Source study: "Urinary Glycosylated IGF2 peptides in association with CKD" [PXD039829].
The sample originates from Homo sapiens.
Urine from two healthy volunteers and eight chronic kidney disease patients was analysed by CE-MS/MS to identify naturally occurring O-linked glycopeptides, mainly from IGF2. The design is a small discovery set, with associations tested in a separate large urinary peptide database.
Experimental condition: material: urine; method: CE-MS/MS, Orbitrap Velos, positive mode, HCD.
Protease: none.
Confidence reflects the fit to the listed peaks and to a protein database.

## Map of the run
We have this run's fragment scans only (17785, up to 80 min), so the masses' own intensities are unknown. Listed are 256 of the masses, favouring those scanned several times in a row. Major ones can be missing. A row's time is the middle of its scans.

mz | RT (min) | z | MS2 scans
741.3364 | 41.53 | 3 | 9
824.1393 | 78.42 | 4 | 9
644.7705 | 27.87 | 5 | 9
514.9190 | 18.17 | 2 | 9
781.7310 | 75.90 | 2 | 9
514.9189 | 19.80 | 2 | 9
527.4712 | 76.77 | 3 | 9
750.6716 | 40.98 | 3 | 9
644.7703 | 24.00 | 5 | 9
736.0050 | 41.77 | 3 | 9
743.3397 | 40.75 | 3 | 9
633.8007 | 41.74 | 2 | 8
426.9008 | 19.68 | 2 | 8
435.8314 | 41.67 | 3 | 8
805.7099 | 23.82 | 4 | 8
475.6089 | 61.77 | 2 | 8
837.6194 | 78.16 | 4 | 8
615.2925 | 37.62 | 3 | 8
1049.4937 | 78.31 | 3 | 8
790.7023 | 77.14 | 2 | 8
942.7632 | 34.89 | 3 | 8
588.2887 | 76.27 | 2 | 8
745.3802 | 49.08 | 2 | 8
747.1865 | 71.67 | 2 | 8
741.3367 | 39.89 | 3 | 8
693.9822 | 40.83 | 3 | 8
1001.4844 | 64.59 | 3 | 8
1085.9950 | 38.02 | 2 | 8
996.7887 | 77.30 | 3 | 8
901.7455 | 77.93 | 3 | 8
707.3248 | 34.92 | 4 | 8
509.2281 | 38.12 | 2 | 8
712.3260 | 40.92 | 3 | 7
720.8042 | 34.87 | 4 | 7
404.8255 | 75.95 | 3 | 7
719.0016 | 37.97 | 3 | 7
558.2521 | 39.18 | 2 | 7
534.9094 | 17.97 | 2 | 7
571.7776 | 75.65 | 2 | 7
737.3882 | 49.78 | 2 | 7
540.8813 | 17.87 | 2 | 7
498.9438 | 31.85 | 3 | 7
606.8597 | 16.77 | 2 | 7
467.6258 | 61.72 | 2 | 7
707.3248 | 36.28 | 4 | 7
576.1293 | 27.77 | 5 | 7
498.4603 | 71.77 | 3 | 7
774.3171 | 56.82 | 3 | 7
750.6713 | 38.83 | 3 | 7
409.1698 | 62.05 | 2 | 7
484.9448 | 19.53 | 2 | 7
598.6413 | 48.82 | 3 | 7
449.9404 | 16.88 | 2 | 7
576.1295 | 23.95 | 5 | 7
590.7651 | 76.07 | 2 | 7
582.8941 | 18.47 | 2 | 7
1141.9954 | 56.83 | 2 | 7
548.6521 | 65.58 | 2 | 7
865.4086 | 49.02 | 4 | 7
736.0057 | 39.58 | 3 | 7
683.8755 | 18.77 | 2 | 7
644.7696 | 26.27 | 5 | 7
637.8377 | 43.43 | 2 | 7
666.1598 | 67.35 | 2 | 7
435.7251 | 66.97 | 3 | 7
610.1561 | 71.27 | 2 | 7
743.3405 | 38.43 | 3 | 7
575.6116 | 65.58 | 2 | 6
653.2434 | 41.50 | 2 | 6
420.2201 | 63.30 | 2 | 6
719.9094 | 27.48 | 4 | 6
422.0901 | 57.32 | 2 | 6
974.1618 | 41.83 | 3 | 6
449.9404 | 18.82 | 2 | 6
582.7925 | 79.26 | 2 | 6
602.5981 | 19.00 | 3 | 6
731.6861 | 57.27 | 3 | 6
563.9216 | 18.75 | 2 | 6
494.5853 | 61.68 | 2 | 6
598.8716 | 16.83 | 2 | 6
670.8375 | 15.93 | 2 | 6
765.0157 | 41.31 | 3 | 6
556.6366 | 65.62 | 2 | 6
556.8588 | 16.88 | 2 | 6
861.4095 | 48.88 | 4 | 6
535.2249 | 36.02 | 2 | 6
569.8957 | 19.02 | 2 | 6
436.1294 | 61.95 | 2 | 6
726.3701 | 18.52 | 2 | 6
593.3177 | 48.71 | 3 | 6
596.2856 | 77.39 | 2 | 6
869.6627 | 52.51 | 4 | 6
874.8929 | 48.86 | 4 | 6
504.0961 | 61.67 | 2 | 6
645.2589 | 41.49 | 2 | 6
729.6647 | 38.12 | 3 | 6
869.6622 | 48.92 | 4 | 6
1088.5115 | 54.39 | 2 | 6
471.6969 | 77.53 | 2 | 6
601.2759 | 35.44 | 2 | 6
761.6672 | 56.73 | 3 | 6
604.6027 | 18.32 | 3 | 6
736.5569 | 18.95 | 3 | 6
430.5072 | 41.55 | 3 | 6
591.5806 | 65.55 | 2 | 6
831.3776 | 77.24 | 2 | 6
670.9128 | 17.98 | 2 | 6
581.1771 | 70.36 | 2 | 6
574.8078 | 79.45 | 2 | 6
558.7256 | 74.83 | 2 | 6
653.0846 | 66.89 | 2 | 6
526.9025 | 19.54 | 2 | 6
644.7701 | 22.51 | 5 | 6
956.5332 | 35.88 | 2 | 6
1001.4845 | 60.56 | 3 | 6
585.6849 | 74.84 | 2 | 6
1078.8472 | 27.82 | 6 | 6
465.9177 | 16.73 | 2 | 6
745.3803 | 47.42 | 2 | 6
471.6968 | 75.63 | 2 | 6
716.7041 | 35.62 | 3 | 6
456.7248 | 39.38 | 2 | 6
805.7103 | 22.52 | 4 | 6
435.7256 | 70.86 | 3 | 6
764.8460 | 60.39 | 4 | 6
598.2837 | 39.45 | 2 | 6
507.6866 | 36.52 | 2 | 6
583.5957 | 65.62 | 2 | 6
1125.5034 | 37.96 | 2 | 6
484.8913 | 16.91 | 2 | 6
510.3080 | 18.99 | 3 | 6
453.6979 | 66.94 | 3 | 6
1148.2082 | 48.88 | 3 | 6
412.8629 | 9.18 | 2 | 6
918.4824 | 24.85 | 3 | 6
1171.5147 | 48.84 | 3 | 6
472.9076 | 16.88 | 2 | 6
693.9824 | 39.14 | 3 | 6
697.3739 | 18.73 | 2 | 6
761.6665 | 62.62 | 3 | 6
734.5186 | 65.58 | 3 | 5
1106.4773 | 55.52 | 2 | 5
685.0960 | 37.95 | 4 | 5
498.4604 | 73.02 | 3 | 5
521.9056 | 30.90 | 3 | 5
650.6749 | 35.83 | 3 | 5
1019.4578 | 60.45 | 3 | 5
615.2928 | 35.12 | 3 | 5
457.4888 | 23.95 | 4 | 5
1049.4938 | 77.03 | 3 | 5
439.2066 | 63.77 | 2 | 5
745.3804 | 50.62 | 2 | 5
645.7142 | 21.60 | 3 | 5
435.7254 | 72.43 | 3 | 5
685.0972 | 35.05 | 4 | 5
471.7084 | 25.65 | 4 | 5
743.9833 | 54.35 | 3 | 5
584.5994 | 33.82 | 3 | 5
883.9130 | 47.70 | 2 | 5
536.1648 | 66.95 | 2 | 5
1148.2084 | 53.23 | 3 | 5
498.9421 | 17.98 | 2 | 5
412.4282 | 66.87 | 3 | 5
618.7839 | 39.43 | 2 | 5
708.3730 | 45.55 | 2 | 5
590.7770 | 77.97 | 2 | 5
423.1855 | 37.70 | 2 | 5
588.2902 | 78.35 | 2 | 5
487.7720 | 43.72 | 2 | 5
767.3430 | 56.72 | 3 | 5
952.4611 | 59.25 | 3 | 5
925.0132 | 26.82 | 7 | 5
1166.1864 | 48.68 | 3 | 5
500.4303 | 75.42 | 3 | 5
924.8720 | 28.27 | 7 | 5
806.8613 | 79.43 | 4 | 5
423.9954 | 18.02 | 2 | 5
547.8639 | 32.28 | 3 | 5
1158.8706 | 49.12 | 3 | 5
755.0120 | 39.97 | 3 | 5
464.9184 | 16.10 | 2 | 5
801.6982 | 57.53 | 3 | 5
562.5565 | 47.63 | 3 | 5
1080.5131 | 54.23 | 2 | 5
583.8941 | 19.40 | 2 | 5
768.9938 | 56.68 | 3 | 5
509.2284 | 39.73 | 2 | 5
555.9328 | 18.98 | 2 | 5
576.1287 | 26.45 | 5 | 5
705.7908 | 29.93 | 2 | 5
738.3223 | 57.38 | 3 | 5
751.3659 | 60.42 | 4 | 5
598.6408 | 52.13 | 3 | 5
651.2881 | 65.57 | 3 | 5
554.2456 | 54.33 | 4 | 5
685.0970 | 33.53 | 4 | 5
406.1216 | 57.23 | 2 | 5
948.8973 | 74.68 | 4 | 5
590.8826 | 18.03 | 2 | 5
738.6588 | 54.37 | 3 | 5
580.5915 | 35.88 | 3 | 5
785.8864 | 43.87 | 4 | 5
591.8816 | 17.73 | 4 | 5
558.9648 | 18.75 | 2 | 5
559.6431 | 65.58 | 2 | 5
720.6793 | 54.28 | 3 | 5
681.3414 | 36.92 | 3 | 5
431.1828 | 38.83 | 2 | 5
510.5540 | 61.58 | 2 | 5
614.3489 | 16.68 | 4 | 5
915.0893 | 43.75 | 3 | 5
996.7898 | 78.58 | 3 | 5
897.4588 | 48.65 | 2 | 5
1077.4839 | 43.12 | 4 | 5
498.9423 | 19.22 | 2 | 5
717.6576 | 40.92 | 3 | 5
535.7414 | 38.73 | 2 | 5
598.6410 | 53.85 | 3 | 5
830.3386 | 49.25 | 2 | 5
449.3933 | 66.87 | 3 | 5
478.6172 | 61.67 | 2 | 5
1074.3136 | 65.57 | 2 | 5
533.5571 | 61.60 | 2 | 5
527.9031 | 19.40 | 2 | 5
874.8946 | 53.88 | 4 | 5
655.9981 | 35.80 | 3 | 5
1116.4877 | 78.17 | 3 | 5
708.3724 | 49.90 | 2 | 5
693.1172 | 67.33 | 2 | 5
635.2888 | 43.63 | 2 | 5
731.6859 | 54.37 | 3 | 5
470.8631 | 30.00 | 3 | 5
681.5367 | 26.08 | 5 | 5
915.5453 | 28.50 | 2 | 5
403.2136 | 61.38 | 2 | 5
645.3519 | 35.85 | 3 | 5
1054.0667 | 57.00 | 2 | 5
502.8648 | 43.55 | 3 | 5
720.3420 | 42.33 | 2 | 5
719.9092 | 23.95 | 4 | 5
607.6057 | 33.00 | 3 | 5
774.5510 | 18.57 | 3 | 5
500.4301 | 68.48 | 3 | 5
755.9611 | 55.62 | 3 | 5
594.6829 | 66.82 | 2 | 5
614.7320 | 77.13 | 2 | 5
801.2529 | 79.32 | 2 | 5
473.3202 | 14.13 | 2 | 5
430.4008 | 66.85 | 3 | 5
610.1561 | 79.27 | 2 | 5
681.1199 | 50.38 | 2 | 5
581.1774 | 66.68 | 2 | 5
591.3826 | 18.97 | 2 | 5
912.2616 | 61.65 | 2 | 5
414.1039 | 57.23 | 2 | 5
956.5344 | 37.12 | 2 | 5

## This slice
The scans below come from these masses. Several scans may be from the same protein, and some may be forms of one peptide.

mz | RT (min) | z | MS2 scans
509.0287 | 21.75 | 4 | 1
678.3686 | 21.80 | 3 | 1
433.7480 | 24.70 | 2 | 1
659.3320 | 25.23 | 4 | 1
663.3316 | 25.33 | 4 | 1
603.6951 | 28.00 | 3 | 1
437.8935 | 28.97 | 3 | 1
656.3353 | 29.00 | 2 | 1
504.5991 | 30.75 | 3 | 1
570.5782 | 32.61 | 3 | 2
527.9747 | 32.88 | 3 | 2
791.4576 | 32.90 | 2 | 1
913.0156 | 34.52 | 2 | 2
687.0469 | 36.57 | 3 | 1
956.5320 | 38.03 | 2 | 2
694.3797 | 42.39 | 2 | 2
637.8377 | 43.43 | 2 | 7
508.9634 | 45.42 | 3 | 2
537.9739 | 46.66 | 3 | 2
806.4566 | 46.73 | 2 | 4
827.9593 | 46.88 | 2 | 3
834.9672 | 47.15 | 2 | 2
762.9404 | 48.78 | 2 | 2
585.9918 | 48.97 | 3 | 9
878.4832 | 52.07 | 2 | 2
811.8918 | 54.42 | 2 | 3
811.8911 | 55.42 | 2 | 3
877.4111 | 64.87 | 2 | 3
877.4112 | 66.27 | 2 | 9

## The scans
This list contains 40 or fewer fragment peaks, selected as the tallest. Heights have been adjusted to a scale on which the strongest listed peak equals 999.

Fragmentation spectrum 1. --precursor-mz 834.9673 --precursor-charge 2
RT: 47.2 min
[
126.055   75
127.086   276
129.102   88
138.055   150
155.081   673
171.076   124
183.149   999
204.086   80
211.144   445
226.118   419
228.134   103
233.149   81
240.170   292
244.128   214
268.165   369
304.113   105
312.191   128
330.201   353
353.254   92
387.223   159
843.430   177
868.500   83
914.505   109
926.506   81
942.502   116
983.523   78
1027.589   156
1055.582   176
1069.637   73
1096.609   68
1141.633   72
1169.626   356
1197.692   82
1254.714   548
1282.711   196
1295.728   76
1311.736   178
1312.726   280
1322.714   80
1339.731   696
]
Peptide call: GSVIDQSRVLNLGPIT, probability 0.99
Interpreted peaks: int(GP-CO) 127.086 | int(GP) 155.081 | int(PI-CO) 183.149 | int(PI) 211.144 | b3-H2O 226.118 | int(LN) 228.134 | y2 233.149 | b3 244.128 | int(LGP) 268.165 | y3-H2O 312.191 | y3 330.201 | y4 387.223 | b8 843.430 | a9 914.505 | b9 942.502 | a10 1027.589 | b10 1055.582 | y10 1069.637 | a11 1141.633 | b11 1169.626 | y11 1197.692 | a12 1254.714 | b12 1282.711 | a13 1311.736 | y12 1312.726 | b13-NH3 1322.714 | b13 1339.731

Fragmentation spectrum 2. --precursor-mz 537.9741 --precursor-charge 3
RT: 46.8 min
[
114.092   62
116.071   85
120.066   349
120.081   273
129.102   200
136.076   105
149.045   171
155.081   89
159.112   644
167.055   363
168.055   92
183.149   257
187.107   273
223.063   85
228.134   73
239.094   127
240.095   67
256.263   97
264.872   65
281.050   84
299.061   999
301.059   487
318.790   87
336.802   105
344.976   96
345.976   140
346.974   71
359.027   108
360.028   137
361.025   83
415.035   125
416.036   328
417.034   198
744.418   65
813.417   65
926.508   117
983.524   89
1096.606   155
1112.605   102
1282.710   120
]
Compared with scan 1, the neutral mass is about 57.02 Da lighter. Moved by the same mass: that scan's b3 to 187.107 (b2 here), b11 to 1112.605 (b10 here), b13 to 1282.710 (b12 here).
Peptide call: SVIDQSRVLNLGPIT, probability 0.90
Interpreted peaks: y1 120.066 | a2 159.112 | b2 187.107 | b10 1112.605 | b12 1282.710

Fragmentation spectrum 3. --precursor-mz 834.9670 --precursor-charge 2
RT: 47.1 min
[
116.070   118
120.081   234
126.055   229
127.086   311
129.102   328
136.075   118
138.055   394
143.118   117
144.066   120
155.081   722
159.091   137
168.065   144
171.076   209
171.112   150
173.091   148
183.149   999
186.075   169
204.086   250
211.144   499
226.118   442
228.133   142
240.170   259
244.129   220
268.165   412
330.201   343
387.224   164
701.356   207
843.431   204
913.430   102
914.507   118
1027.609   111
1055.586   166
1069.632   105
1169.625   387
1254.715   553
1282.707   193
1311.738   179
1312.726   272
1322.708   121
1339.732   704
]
The same precursor as scan 1 and at about the same time. Shared peaks include scan 1's b10, b11, b12, b13, y3, y4, y10 and y12.
Peptide call: GSVIDQSRVLNLGPIT, probability 0.99
Interpreted peaks: b3-H2O 226.118 | b3 244.129 | int(LGP) 268.165 | y3 330.201 | y4 387.224 | b8 843.431 | b10 1055.586 | y10 1069.632 | b11 1169.625 | a12 1254.715 | b12 1282.707 | a13 1311.738 | y12 1312.726 | b13-NH3 1322.708 | b13 1339.732

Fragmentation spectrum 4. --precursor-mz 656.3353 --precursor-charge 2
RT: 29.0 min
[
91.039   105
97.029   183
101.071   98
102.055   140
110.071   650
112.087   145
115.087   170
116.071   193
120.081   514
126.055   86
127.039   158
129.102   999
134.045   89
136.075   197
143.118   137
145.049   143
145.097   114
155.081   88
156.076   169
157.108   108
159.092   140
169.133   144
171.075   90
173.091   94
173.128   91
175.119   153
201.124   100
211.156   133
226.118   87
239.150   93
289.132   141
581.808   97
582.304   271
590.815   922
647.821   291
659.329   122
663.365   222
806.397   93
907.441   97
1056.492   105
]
Peptide call: RVGGTGMFTVRM, probability 0.90
Interpreted peaks: R-NH3 immonium 112.087 | F immonium 120.081 | b2-NH3 239.150 | y2-NH3 289.132 | b11^2+ 581.808 | parent-NH3^2+ 647.821 | b7 659.329 | b8 806.397 | b9 907.441 | y10 1056.492

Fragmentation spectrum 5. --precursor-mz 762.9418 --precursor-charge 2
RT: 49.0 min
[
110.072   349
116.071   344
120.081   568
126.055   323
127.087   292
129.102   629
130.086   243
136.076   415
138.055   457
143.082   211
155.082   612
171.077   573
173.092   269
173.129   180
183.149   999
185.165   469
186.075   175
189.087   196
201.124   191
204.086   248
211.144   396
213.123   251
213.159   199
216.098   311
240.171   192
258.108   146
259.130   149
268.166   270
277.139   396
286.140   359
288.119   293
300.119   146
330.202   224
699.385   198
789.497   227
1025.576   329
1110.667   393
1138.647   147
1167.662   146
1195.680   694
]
Against scan 3, this peptide measures about 144.05 Da lighter. Recurring here: scan 3's y3. Moved by the same mass: that scan's b8 to 699.385 (b6 here), b11 to 1025.576 (b9 here), b12 to 1138.647 (b10 here), b13 to 1195.680 (b11 here).
Peptide call: VIDQSRVLNLGPIT, probability 0.90
Interpreted peaks: a2 185.165 | b2 213.159 | y3 330.202 | b6 699.385 | b9 1025.576 | a10 1110.667 | b10 1138.647 | b11 1195.680

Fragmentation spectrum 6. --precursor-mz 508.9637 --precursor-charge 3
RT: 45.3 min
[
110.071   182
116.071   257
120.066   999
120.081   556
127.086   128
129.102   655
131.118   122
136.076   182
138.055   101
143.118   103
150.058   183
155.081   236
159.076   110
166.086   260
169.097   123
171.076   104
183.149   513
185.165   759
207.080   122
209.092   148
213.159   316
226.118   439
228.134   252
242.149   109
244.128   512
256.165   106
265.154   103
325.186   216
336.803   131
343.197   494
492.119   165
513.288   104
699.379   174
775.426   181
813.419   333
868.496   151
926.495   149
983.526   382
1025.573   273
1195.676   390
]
Same neutral mass as scan 5, in a different charge state, but 4 min earlier. Shared peaks include scan 5's b2, b6, b9 and b11.
Peptide call: VIDQSRVLNLGPIT, probability 0.90
Interpreted peaks: y1 120.066 | a2 185.165 | b2 213.159 | b9^2+ 513.288 | b6 699.379 | b9 1025.573 | b11 1195.676

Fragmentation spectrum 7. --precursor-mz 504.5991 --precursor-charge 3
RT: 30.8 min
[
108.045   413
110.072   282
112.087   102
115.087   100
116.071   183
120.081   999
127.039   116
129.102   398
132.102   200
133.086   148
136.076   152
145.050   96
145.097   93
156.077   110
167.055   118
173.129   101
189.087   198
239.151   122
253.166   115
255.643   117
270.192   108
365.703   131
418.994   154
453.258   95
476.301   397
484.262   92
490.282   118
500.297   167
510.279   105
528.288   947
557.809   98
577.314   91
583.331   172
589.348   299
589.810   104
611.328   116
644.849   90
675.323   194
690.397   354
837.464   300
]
Peptide call: RVGGTGM[Oxidation]FTVRMAL, probability 0.99
Interpreted peaks: R-NH3 immonium 112.087 | b2-NH3^2+ 120.081 | y1 132.102 | b2-NH3 239.151 | b6-H2O^2+ 255.643 | b5-H2O 453.258 | y4 490.282 | a6 500.297 | b6-H2O 510.279 | b6 528.288 | y5 589.348 | b11^2+ 589.810 | b7-CH4SO 611.328 | b7 675.323 | y6 690.397 | y7 837.464

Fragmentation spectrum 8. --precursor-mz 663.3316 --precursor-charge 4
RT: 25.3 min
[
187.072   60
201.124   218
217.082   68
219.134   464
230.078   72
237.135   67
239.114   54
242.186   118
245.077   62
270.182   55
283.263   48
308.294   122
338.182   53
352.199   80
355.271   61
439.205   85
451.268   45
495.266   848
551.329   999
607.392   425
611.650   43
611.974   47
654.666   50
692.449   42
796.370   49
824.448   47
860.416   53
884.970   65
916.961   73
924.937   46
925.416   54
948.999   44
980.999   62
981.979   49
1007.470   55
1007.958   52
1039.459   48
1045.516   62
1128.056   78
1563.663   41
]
Peptide call: IKITHVHVHM[Oxidation]RYDADAGENDLSL, probability 0.85
Interpreted peaks: y2-H2O 201.124 | y2 219.134 | b2 242.186 | int(THV) 338.182 | int(ITH) 352.199 | b3 355.271 | int(ITHV) 451.268 | b15^3+ 611.650 | b6 692.449 | b15^2+ 916.961 | b17^2+ 980.999 | b18^2+ 1045.516

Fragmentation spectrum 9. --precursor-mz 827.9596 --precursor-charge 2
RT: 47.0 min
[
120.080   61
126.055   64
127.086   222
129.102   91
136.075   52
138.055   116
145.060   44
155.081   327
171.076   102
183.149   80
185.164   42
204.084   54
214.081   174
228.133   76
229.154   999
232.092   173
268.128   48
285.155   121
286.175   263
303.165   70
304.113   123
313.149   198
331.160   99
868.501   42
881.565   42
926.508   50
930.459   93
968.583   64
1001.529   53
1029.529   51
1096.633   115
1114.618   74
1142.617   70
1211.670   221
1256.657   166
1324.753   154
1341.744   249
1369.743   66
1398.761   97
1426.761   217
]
Peptide call: SGSVIDQSRVLNLGPI, probability 0.99
Interpreted peaks: int(GP-CO) 127.086 | b2 145.060 | int(GP) 155.081 | b3-H2O 214.081 | int(LN) 228.133 | y2 229.154 | b3 232.092 | int(NLG) 285.155 | y3 286.175 | a4 303.165 | b4-H2O 313.149 | b4 331.160 | b9 930.459 | y9 968.583 | a10 1001.529 | b10 1029.529 | y10 1096.633 | a11 1114.618 | b11 1142.617 | y11 1211.670 | b12 1256.657 | y12 1324.753 | a13 1341.744 | b13 1369.743 | a14 1398.761 | b14 1426.761

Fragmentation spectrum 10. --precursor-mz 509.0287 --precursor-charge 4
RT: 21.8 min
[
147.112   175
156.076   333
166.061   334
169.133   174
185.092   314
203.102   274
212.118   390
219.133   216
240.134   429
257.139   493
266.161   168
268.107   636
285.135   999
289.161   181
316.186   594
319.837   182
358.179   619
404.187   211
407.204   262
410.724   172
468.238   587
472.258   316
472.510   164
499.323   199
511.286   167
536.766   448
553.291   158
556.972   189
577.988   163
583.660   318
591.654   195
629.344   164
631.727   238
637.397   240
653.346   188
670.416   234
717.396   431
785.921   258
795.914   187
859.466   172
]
Peptide call: FHKYTRRDDKIEKPSL, probability 0.90
Interpreted peaks: y2 219.133 | a2 257.139 | b2 285.135 | y3 316.186 | b9^3+ 407.204 | y15^4+ 472.258 | y15^4+ 13C 472.510 | int(KIEK) 499.323 | y14^3+ 583.660 | y15^3+ 629.344 | b13^2+ 859.466

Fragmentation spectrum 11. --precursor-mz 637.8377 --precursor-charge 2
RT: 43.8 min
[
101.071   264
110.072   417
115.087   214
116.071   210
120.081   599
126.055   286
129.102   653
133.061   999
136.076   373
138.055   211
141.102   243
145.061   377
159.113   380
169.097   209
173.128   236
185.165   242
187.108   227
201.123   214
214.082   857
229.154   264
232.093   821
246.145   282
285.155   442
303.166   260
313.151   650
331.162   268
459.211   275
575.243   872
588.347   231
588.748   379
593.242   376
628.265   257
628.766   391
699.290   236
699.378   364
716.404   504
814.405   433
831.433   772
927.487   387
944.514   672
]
Compared with scan 9, this peptide measures about 380.24 Da lighter. The peaks in common include scan 9's b2, b3 and b4. Shifted by that mass: that scan's y9 to 588.347 (y5 here), y10 to 716.404 (y6 here), y11 to 831.433 (y7 here), y12 to 944.514 (y8 here).
Peptide call: SGSVIDQSRVLN, probability 0.99
Interpreted peaks: Q immonium 101.071 | y1 133.061 | b2 145.061 | int(SV-CO) 159.113 | int(SV-H2O) 169.097 | int(SV) 187.108 | b3-H2O 214.082 | b3 232.093 | y2 246.145 | a4 303.166 | b4-H2O 313.151 | b4 331.162 | y5 588.347 | y6-NH3 699.378 | y6 716.404 | y7-NH3 814.405 | y7 831.433 | y8-NH3 927.487 | y8 944.514

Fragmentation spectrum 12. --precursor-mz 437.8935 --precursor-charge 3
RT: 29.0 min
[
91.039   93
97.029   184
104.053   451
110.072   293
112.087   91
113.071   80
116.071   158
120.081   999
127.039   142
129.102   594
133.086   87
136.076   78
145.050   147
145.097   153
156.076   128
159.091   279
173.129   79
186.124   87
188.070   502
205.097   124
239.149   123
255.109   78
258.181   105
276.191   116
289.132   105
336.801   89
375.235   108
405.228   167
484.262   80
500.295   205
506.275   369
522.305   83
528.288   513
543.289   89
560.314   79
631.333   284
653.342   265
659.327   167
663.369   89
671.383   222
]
Peptide call: RVGGTGMFTVRM, probability 0.90
Interpreted peaks: M immonium 104.053 | R-NH3 immonium 112.087 | b2-NH3^2+ 120.081 | b2-NH3 239.149 | y2-NH3 289.132 | y3 405.228 | a6 500.295 | y4 506.275 | b6 528.288 | a7 631.333 | y5 653.342 | b7 659.327

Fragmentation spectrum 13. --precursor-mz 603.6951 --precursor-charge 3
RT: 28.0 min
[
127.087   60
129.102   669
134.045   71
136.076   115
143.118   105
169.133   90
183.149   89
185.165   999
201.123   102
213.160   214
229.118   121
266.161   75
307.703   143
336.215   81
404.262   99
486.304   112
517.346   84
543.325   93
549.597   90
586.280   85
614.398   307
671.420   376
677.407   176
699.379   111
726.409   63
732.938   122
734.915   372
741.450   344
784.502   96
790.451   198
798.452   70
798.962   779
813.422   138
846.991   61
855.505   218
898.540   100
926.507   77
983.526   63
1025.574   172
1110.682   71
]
Compared with scan 6, this peptide measures about 284.19 Da heavier. The peaks in common include scan 6's b2, b6 and b9. Moved by the same mass: that scan's y1 to 404.262 (y3 here).
Peptide call: VIDQSRVLNLGPITRK, probability 0.99
Interpreted peaks: y1-H2O 129.102 | a2 185.165 | int(ID-CO) 201.123 | b2 213.160 | int(ID) 229.118 | y5^2+ 307.703 | y6^2+ 336.215 | y3 404.262 | y4 517.346 | y5 614.398 | y6 671.420 | b6 699.379 | y13-NH3^2+ 732.938 | y13^2+ 741.450 | y7 784.502 | y14-NH3^2+ 790.451 | b7 798.452 | y14^2+ 798.962 | y15-NH3^2+ 846.991 | y15^2+ 855.505 | y8 898.540 | b9 1025.574

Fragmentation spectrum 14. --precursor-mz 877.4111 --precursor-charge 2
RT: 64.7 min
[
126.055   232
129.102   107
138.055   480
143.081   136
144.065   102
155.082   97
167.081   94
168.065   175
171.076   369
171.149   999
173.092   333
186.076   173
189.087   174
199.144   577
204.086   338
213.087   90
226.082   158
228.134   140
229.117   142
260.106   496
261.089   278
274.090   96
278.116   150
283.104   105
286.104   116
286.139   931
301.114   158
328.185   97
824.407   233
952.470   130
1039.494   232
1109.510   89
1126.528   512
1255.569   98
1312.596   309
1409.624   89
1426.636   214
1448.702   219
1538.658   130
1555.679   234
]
Peptide call: VVENGESSQGRFSVQM, probability 0.99
Interpreted peaks: a2 171.149 | b2 199.144 | int(VQ) 228.134 | int(VE) 229.117 | y2-H2O 260.106 | y2-NH3 261.089 | y2 278.116 | int(ENG-H2O) 283.104 | int(ENG) 301.114 | b3 328.185 | y7 824.407 | y8 952.470 | y9 1039.494 | y10-NH3 1109.510 | y10 1126.528 | y11 1255.569 | y12 1312.596 | y13 1426.636 | y14-NH3 1538.658 | y14 1555.679

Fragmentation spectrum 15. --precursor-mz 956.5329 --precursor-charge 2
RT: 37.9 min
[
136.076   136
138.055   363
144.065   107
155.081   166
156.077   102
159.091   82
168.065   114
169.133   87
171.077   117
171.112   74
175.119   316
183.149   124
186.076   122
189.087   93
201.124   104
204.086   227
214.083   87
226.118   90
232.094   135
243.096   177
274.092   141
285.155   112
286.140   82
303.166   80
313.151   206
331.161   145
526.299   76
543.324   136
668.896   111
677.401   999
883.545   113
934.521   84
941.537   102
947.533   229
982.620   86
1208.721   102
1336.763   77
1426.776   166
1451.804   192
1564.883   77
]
Relative to scan 9, the neutral mass is about 257.15 Da heavier. Recurring here: scan 9's b3, b4 and b14. Moved by the same mass: that scan's y3 to 543.324 (y5 here).
Peptide call: SGSVIDQSRVLNLGPITR, probability 0.90
Interpreted peaks: int(GP) 155.081 | int(LG) 171.112 | y1 175.119 | b3-H2O 214.083 | b3 232.094 | int(NLG) 285.155 | a4 303.166 | b4-H2O 313.151 | b4 331.161 | y5-NH3 526.299 | y5 543.324 | y12-NH3^2+ 668.896 | y12^2+ 677.401 | y8 883.545 | parent-H2O^2+ 947.533 | y9 982.620 | y11-NH3 1208.721 | y12-NH3 1336.763 | b14 1426.776 | y13-NH3 1451.804 | y14-NH3 1564.883

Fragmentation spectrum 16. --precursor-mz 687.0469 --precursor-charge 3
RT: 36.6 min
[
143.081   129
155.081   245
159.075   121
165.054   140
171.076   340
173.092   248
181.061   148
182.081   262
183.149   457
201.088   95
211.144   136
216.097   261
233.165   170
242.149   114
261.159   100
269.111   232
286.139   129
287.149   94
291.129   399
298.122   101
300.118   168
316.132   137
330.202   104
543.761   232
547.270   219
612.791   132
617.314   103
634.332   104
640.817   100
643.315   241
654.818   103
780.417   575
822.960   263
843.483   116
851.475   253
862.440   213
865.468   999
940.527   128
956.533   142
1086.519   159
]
Peptide call: FRSGSVIDQSRVLNLGPIT, probability 0.90
Interpreted peaks: b2-NH3 287.149 | y3 330.202 | b11^2+ 617.314 | b6 634.332 | b14^2+ 780.417 | b8 862.440 | b16^2+ 865.468 | y18^2+ 956.533

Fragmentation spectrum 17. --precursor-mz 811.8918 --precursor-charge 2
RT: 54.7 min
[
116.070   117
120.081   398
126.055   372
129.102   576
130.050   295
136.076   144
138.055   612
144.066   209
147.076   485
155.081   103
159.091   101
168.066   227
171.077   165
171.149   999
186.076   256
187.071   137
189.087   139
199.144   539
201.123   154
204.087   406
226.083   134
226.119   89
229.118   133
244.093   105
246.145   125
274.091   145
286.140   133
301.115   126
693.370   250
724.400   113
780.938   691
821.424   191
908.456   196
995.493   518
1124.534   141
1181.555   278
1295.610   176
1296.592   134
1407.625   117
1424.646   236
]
Relative to scan 14, this peptide measures about 131.04 Da lighter. Recurring here: scan 14's b2. Moved by the same mass: scan 14's y2 to 147.076 (y1 here), y7 to 693.370 (y6 here), y8 to 821.424 (y7 here), y9 to 908.456 (y8 here), y10 to 995.493 (y9 here).
Peptide call: VVENGESSQGRFSVQ, probability 0.99
Interpreted peaks: F immonium 120.081 | y1-NH3 130.050 | y1 147.076 | a2 171.149 | int(GE) 187.071 | b2 199.144 | int(EN-H2O) 226.083 | y2-NH3 229.118 | int(EN) 244.093 | y2 246.145 | int(ENG) 301.115 | y6 693.370 | y7 821.424 | y8 908.456 | y9 995.493 | y10 1124.534 | y11 1181.555 | y12 1295.610 | y13-NH3 1407.625 | y13 1424.646

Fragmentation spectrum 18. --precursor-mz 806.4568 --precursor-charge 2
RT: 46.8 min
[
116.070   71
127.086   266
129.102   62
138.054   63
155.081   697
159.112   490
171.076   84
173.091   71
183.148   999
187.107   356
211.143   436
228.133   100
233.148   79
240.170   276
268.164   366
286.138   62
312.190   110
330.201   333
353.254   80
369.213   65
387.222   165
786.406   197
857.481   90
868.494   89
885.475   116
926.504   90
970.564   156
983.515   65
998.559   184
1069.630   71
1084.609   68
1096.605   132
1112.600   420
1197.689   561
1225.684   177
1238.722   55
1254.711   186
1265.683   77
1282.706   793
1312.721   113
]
The same neutral mass as scan 2, in a different charge state and at about the same time. Recurring here: scan 2's b2, b10 and b12.
Peptide call: SVIDQSRVLNLGPIT, probability 0.99
Interpreted peaks: int(GP-CO) 127.086 | int(GP) 155.081 | a2 159.112 | int(PI-CO) 183.148 | b2 187.107 | int(PI) 211.143 | int(LN) 228.133 | y2 233.148 | int(LGP) 268.164 | y3-H2O 312.190 | y3 330.201 | y4-H2O 369.213 | y4 387.222 | b7 786.406 | a8 857.481 | b8 885.475 | a9 970.564 | b9 998.559 | y10 1069.630 | a10 1084.609 | b10 1112.600 | y11 1197.689 | b11 1225.684 | a12 1254.711 | b12-NH3 1265.683 | b12 1282.706 | y12 1312.721

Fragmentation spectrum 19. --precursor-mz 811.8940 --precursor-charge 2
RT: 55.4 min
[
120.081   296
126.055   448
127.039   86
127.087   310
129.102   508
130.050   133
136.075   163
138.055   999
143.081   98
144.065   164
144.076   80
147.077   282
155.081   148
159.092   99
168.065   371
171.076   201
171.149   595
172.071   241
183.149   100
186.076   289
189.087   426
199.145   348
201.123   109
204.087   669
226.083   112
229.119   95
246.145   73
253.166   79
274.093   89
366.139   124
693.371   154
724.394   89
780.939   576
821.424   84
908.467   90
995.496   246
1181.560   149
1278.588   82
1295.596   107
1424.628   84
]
Same precursor as scan 17. Shared peaks include that scan's y2, y6, y7, y8, y9, y11, y12 and y13.
Peptide call: VVENGESSQGRFSVQ, probability 0.99
Interpreted peaks: F immonium 120.081 | y1-NH3 130.050 | y1 147.077 | a2 171.149 | b2 199.145 | y2-NH3 229.119 | y2 246.145 | y6 693.371 | y7 821.424 | y8 908.467 | y9 995.496 | y11 1181.560 | y12-NH3 1278.588 | y12 1295.596 | y13 1424.628

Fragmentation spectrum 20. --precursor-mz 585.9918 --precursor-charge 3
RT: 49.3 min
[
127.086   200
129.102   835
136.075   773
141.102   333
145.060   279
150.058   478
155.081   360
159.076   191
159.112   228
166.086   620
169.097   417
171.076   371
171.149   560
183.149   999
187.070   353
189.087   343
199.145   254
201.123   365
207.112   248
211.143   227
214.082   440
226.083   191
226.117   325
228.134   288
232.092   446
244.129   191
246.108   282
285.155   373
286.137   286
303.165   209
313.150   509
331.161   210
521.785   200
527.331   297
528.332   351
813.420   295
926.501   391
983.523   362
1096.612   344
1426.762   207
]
Compared with scan 9, the neutral mass is about 101.05 Da heavier. The peaks in common include that scan's b2, b3, b4 and b14.
Peptide call: SGSVIDQSRVLNLGPIT, probability 0.90
Interpreted peaks: b2 145.060 | b3-H2O 214.082 | b3 232.092 | a4 303.165 | b4-H2O 313.150 | b4 331.161 | b14 1426.762

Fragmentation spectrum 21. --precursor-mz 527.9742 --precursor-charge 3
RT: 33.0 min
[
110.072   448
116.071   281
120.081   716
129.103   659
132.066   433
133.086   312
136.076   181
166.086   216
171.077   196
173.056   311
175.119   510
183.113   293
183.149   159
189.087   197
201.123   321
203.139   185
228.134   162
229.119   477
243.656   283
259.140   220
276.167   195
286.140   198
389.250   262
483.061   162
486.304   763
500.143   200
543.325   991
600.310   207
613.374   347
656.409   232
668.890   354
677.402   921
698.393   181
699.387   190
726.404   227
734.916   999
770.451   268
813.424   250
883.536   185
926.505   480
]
Relative to scan 15, the neutral mass is about 330.15 Da lighter. The peaks in common include scan 15's y1, y5, y8 and y12^2+.
Peptide call: IDQSRVLNLGPITR, probability 0.99
Interpreted peaks: y1 175.119 | a2 201.123 | int(LN) 228.134 | b2 229.119 | y4^2+ 243.656 | y2-NH3 259.140 | y2 276.167 | y3 389.250 | y4 486.304 | y5 543.325 | b5 600.310 | y11^2+ 613.374 | y6 656.409 | y12-NH3^2+ 668.890 | y12^2+ 677.402 | y13-NH3^2+ 726.404 | y13^2+ 734.916 | y7 770.451 | y8 883.536 | b8 926.505

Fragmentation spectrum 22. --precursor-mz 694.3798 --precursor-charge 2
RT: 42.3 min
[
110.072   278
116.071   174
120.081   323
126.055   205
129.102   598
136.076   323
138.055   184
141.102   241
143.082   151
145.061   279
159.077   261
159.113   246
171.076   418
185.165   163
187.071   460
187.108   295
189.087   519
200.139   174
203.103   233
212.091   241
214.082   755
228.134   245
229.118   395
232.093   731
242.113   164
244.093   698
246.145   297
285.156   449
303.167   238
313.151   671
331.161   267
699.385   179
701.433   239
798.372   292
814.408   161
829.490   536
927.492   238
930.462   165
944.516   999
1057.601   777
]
Relative to scan 11, the neutral mass is about 113.08 Da heavier. Recurring here: scan 11's b2, b3 and b4. Moved by the same mass: scan 11's y1 to 246.145 (y2 here), y5 to 701.433 (y6 here), y6 to 829.490 (y7 here), y7 to 944.516 (y8 here), y8 to 1057.601 (y9 here).
Peptide call: SGSVIDQSRVLNL, probability 0.99
Interpreted peaks: b2 145.061 | int(SV-CO) 159.113 | int(SV) 187.108 | b3-H2O 214.082 | y2-H2O 228.134 | y2-NH3 229.118 | b3 232.093 | int(DQ) 244.093 | y2 246.145 | a4 303.167 | b4-H2O 313.151 | b4 331.161 | y6 701.433 | y7 829.490 | y8-NH3 927.492 | b9 930.462 | y8 944.516 | y9 1057.601

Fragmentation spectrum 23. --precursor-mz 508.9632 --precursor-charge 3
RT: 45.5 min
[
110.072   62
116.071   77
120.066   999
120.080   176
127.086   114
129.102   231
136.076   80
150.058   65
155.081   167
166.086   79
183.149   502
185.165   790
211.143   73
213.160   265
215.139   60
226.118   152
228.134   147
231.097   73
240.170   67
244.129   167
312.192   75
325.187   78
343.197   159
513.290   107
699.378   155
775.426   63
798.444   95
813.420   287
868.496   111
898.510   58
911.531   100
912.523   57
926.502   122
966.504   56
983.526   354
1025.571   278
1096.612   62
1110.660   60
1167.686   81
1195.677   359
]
Same neutral mass as scan 5, in a different charge state, but 4 min earlier. Recurring here: scan 5's b2, b6, b9 and b11.
Peptide call: VIDQSRVLNLGPIT, probability 0.99
Interpreted peaks: y1 120.066 | int(GP-CO) 127.086 | int(GP) 155.081 | int(PI-CO) 183.149 | a2 185.165 | int(PI) 211.143 | b2 213.160 | y2-H2O 215.139 | int(LN) 228.134 | y3-H2O 312.192 | b9^2+ 513.290 | b6 699.378 | b7 798.444 | b8 911.531 | b9 1025.571 | a11 1167.686 | b11 1195.677

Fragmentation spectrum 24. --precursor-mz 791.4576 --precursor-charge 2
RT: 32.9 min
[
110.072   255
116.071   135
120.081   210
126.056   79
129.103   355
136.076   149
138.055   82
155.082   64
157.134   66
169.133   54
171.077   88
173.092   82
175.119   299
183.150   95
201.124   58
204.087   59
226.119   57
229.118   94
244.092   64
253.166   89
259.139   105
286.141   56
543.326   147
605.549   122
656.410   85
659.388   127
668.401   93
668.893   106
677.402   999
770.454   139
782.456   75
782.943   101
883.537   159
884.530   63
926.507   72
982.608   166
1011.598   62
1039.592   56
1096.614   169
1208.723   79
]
Same neutral mass as scan 21, at another charge and at about the same time. The peaks in common include scan 21's b2, b8, y1, y5, y6, y7, y8 and y12^2+.
Peptide call: IDQSRVLNLGPITR, probability 0.99
Interpreted peaks: int(GP) 155.082 | y1 175.119 | a2 201.124 | b2 229.118 | int(DQ) 244.092 | y2-NH3 259.139 | y5 543.326 | y6 656.410 | y12-H2O^2+ 668.401 | y12-NH3^2+ 668.893 | y12^2+ 677.402 | y7 770.454 | parent-H2O^2+ 782.456 | parent-NH3^2+ 782.943 | y8 883.537 | b8 926.507 | y9 982.608 | a9 1011.598 | b9 1039.592 | b10 1096.614 | y11-NH3 1208.723

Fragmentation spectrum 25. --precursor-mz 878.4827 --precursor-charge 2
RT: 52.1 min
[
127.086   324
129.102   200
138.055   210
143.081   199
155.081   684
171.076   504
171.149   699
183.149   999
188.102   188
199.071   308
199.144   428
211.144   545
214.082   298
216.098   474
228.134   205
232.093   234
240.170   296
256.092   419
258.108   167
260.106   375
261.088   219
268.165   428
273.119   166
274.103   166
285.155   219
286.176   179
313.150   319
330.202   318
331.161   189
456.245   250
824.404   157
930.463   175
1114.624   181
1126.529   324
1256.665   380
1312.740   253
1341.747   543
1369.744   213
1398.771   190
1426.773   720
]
The same neutral mass as scan 20, in a different charge state, but 3 min later. Recurring here: scan 20's b3, b4 and b14.
Peptide call: SGSVIDQSRVLNLGPIT, probability 0.90
Interpreted peaks: b3-H2O 214.082 | b3 232.093 | int(LGP) 268.165 | int(NLG) 285.155 | b4-H2O 313.150 | y3 330.202 | b4 331.161 | int(VIDQ) 456.245 | b9 930.463 | b12 1256.665 | a13 1341.747 | b13 1369.744 | a14 1398.771 | b14 1426.773

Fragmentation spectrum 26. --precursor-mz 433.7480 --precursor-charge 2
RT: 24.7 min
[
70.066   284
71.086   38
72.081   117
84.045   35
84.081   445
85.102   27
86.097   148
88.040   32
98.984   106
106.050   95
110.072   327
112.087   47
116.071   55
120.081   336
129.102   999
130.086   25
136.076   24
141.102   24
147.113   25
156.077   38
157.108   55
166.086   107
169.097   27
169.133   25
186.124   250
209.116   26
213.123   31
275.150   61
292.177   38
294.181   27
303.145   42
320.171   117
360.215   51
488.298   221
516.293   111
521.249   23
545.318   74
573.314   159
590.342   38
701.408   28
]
Peptide call: VPPGPPRF, probability 0.50 or RYPVGKF, probability 0.25
Interpreted peaks for the leading candidate: P immonium 70.066 | V immonium 72.081 | R-NH3 immonium 112.087 | F immonium 120.081 | y1 166.086 | a2 169.133 | b3 294.181 | y4 516.293 | y5 573.314 | b7 701.408

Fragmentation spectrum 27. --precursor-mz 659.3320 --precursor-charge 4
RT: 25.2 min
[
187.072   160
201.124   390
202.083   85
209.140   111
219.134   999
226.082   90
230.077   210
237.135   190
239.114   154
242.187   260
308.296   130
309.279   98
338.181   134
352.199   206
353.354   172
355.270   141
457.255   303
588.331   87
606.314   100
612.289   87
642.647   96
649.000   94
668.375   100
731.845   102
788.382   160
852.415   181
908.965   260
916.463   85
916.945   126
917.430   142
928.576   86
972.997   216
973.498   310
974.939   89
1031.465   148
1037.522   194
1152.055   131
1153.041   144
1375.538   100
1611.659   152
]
Relative to scan 8, the neutral mass is about 16.00 Da lighter. Shared peaks include scan 8's b2, b3 and y2. Moved by the same mass, divided by the ion's charge: scan 8's b15^2+ to 908.965, b15^3+ to 606.314, b17^2+ to 972.997, b18^2+ to 1037.522.
Peptide call: IKITHVHVHMRYDADAGENDLSL, probability 0.90
Interpreted peaks: int(DA) 187.072 | y2-H2O 201.124 | int(ND-CO) 202.083 | int(HV-CO) 209.140 | y2 219.134 | int(ND) 230.077 | int(HV) 237.135 | int(TH) 239.114 | b2 242.187 | int(THV) 338.181 | int(ITH) 352.199 | b3 355.270 | b15^3+ 606.314 | b17^3+ 649.000 | b11-NH3^2+ 668.375 | b15^2+ 908.965 | b8 928.576 | b17^2+ 972.997 | b17^2+ 13C 973.498 | b18^2+ 1037.522 | b20^2+ 1152.055

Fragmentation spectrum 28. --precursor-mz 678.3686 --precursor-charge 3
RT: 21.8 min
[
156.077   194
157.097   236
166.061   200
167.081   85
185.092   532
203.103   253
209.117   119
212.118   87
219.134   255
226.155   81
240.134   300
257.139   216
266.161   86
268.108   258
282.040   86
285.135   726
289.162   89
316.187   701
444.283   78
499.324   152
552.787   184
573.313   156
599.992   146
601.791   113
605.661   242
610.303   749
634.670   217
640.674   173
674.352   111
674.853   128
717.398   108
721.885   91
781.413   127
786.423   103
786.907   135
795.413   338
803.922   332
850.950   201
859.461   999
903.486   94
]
The same neutral mass as scan 10, in a different charge state and at about the same time. The peaks in common include scan 10's b2, b13^2+, y2 and y3.
Peptide call: FHKYTRRDDKIEKPSL, probability 0.90
Interpreted peaks: int(PS-CO) 157.097 | int(PS-H2O) 167.081 | int(PS) 185.092 | y2 219.134 | int(KP) 226.155 | a2 257.139 | int(HK) 266.161 | b2 285.135 | y3 316.187 | y4 444.283 | int(KIEK) 499.324 | b8^2+ 552.787 | b9-NH3^2+ 601.791 | b9^2+ 610.303 | b10^2+ 674.352 | b10^2+ 13C 674.853 | b11-H2O^2+ 721.885 | b12-NH3^2+ 786.907 | b12^2+ 795.413 | b13-NH3^2+ 850.950 | b13^2+ 859.461

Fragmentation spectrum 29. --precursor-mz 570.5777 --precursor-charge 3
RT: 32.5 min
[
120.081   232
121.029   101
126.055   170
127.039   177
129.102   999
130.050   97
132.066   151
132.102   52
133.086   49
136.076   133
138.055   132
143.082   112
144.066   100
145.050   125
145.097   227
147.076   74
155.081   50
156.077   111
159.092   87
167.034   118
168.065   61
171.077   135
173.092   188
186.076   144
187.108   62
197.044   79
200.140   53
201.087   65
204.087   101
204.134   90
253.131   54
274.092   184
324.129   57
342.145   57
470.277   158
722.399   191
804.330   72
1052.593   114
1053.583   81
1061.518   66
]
Peptide call: unidentified

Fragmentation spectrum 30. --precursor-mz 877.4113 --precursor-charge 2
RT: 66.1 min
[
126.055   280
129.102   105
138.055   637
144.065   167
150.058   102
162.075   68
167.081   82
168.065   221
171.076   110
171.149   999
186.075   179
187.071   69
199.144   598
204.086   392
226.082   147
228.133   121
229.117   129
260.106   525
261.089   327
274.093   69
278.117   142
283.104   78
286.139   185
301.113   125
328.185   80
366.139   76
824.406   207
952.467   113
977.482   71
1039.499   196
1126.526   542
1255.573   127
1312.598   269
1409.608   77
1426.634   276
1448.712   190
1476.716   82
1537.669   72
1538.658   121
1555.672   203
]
Same precursor as scan 14. Shared peaks include that scan's y7, y8, y9, y10, y11, y12, y13 and y14.
Peptide call: VVENGESSQGRFSVQM, probability 0.99
Interpreted peaks: y1 150.058 | a2 171.149 | int(GE) 187.071 | b2 199.144 | int(VQ) 228.133 | int(VE) 229.117 | y2-H2O 260.106 | y2-NH3 261.089 | y2 278.117 | int(ENG-H2O) 283.104 | int(ENG) 301.113 | b3 328.185 | y7 824.406 | y8 952.467 | y9 1039.499 | y10 1126.526 | y11 1255.573 | y12 1312.598 | y13-NH3 1409.608 | y13 1426.634 | a14 1448.712 | b14 1476.716 | y14-H2O 1537.669 | y14-NH3 1538.658 | y14 1555.672

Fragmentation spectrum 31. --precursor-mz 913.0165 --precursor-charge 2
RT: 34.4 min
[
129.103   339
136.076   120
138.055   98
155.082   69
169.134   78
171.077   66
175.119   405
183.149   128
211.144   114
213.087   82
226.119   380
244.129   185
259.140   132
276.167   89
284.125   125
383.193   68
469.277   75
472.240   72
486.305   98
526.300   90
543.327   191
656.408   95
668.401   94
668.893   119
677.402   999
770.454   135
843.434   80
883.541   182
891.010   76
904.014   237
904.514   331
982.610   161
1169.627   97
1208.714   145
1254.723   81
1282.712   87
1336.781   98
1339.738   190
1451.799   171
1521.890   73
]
Against scan 15, this peptide measures about 87.03 Da lighter. The peaks in common include scan 15's y1, y5, y8, y9 and y12^2+. Shifted by that mass: that scan's b4 to 244.129 (b3 here), b14 to 1339.738 (b13 here).
Peptide call: GSVIDQSRVLNLGPITR, probability 0.99
Interpreted peaks: int(GP) 155.082 | y1 175.119 | int(PI-CO) 183.149 | int(PI) 211.144 | b3-H2O 226.119 | b3 244.129 | y2-NH3 259.140 | y2 276.167 | y4-NH3 469.277 | b5 472.240 | y4 486.305 | y5-NH3 526.300 | y5 543.327 | y6 656.408 | y12-H2O^2+ 668.401 | y12-NH3^2+ 668.893 | y12^2+ 677.402 | y7 770.454 | b8 843.434 | y8 883.541 | parent-H2O^2+ 904.014 | parent-NH3^2+ 904.514 | y9 982.610 | b11 1169.627 | y11-NH3 1208.714 | a12 1254.723 | b12 1282.712 | y12-NH3 1336.781 | b13 1339.738 | y13-NH3 1451.799

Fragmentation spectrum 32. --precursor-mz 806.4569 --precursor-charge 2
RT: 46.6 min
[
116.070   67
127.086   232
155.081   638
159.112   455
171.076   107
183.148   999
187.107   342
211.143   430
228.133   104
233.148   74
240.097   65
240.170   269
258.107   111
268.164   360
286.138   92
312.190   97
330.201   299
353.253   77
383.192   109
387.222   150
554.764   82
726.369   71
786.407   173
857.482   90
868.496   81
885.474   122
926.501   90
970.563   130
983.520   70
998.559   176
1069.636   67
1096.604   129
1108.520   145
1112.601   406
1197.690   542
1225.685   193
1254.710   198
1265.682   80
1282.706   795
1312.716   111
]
The same precursor as scan 18 and at about the same time. The peaks in common include scan 18's b11, b12, y2, y3, y4, y10, y11 and y12.
Peptide call: SVIDQSRVLNLGPIT, probability 0.99
Interpreted peaks: int(GP-CO) 127.086 | int(GP) 155.081 | a2 159.112 | int(PI-CO) 183.148 | b2 187.107 | int(PI) 211.143 | int(LN) 228.133 | y2 233.148 | int(LGP) 268.164 | y3-H2O 312.190 | y3 330.201 | y4 387.222 | b7 786.407 | a8 857.482 | b8 885.474 | a9 970.563 | b9 998.559 | y10 1069.636 | b10 1112.601 | y11 1197.690 | b11 1225.685 | a12 1254.710 | b12-NH3 1265.682 | b12 1282.706 | y12 1312.716

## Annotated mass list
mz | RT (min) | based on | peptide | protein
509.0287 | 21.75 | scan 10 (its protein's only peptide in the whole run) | FHKYTRRDDKIEKPSL | S100A7 (rests on one peptide)
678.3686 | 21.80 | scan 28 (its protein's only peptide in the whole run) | FHKYTRRDDKIEKPSL | S100A7 (rests on one peptide)
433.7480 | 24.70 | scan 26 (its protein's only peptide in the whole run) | VPPGPPRF (only a guess) | LARP1, if the peptide is right (rests on one peptide)
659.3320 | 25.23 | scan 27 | IKITHVHVHMRYDADAGENDLSL | PROZ
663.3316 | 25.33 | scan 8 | IKITHVHVHM[Oxidation]RYDADAGENDLSL | PROZ
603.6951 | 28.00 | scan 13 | VIDQSRVLNLGPITRK | UMOD
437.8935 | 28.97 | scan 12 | RVGGTGMFTVRM | UMOD
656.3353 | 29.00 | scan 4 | RVGGTGMFTVRM | UMOD
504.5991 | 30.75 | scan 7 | RVGGTGM[Oxidation]FTVRMAL | UMOD
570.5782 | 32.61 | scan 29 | unknown | -
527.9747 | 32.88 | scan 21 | IDQSRVLNLGPITR | UMOD
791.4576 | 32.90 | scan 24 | IDQSRVLNLGPITR | UMOD
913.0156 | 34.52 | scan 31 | GSVIDQSRVLNLGPITR | UMOD
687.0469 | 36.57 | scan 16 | FRSGSVIDQSRVLNLGPIT | UMOD
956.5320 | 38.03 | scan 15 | SGSVIDQSRVLNLGPITR | UMOD
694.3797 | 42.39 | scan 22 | SGSVIDQSRVLNL | UMOD
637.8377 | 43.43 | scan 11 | SGSVIDQSRVLN | UMOD
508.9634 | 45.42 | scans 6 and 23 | VIDQSRVLNLGPIT | UMOD
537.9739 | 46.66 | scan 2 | SVIDQSRVLNLGPIT | UMOD
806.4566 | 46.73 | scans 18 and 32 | SVIDQSRVLNLGPIT | UMOD
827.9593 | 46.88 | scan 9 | SGSVIDQSRVLNLGPI | UMOD
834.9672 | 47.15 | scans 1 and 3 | GSVIDQSRVLNLGPIT | UMOD
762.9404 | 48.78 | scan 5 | VIDQSRVLNLGPIT | UMOD
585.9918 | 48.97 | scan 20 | SGSVIDQSRVLNLGPIT | UMOD
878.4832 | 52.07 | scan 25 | SGSVIDQSRVLNLGPIT | UMOD
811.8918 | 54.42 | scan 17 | VVENGESSQGRFSVQ | UMOD
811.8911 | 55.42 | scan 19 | VVENGESSQGRFSVQ | UMOD
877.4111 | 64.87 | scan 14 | VVENGESSQGRFSVQM | UMOD
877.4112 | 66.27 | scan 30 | VVENGESSQGRFSVQM | UMOD

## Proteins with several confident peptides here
- Scans 1, 2, 3, 4, 5, 6, 7, 9, 11, 12, 13, 14, 15, 16, 17, 18, 19, 20, 21, 22, 23, 24, 25, 30, 31 and 32: 16 peptides of Uromodulin (UMOD, P07911). These scans cover residues 449-462, 537-552 and 587-607 of its 640 residues.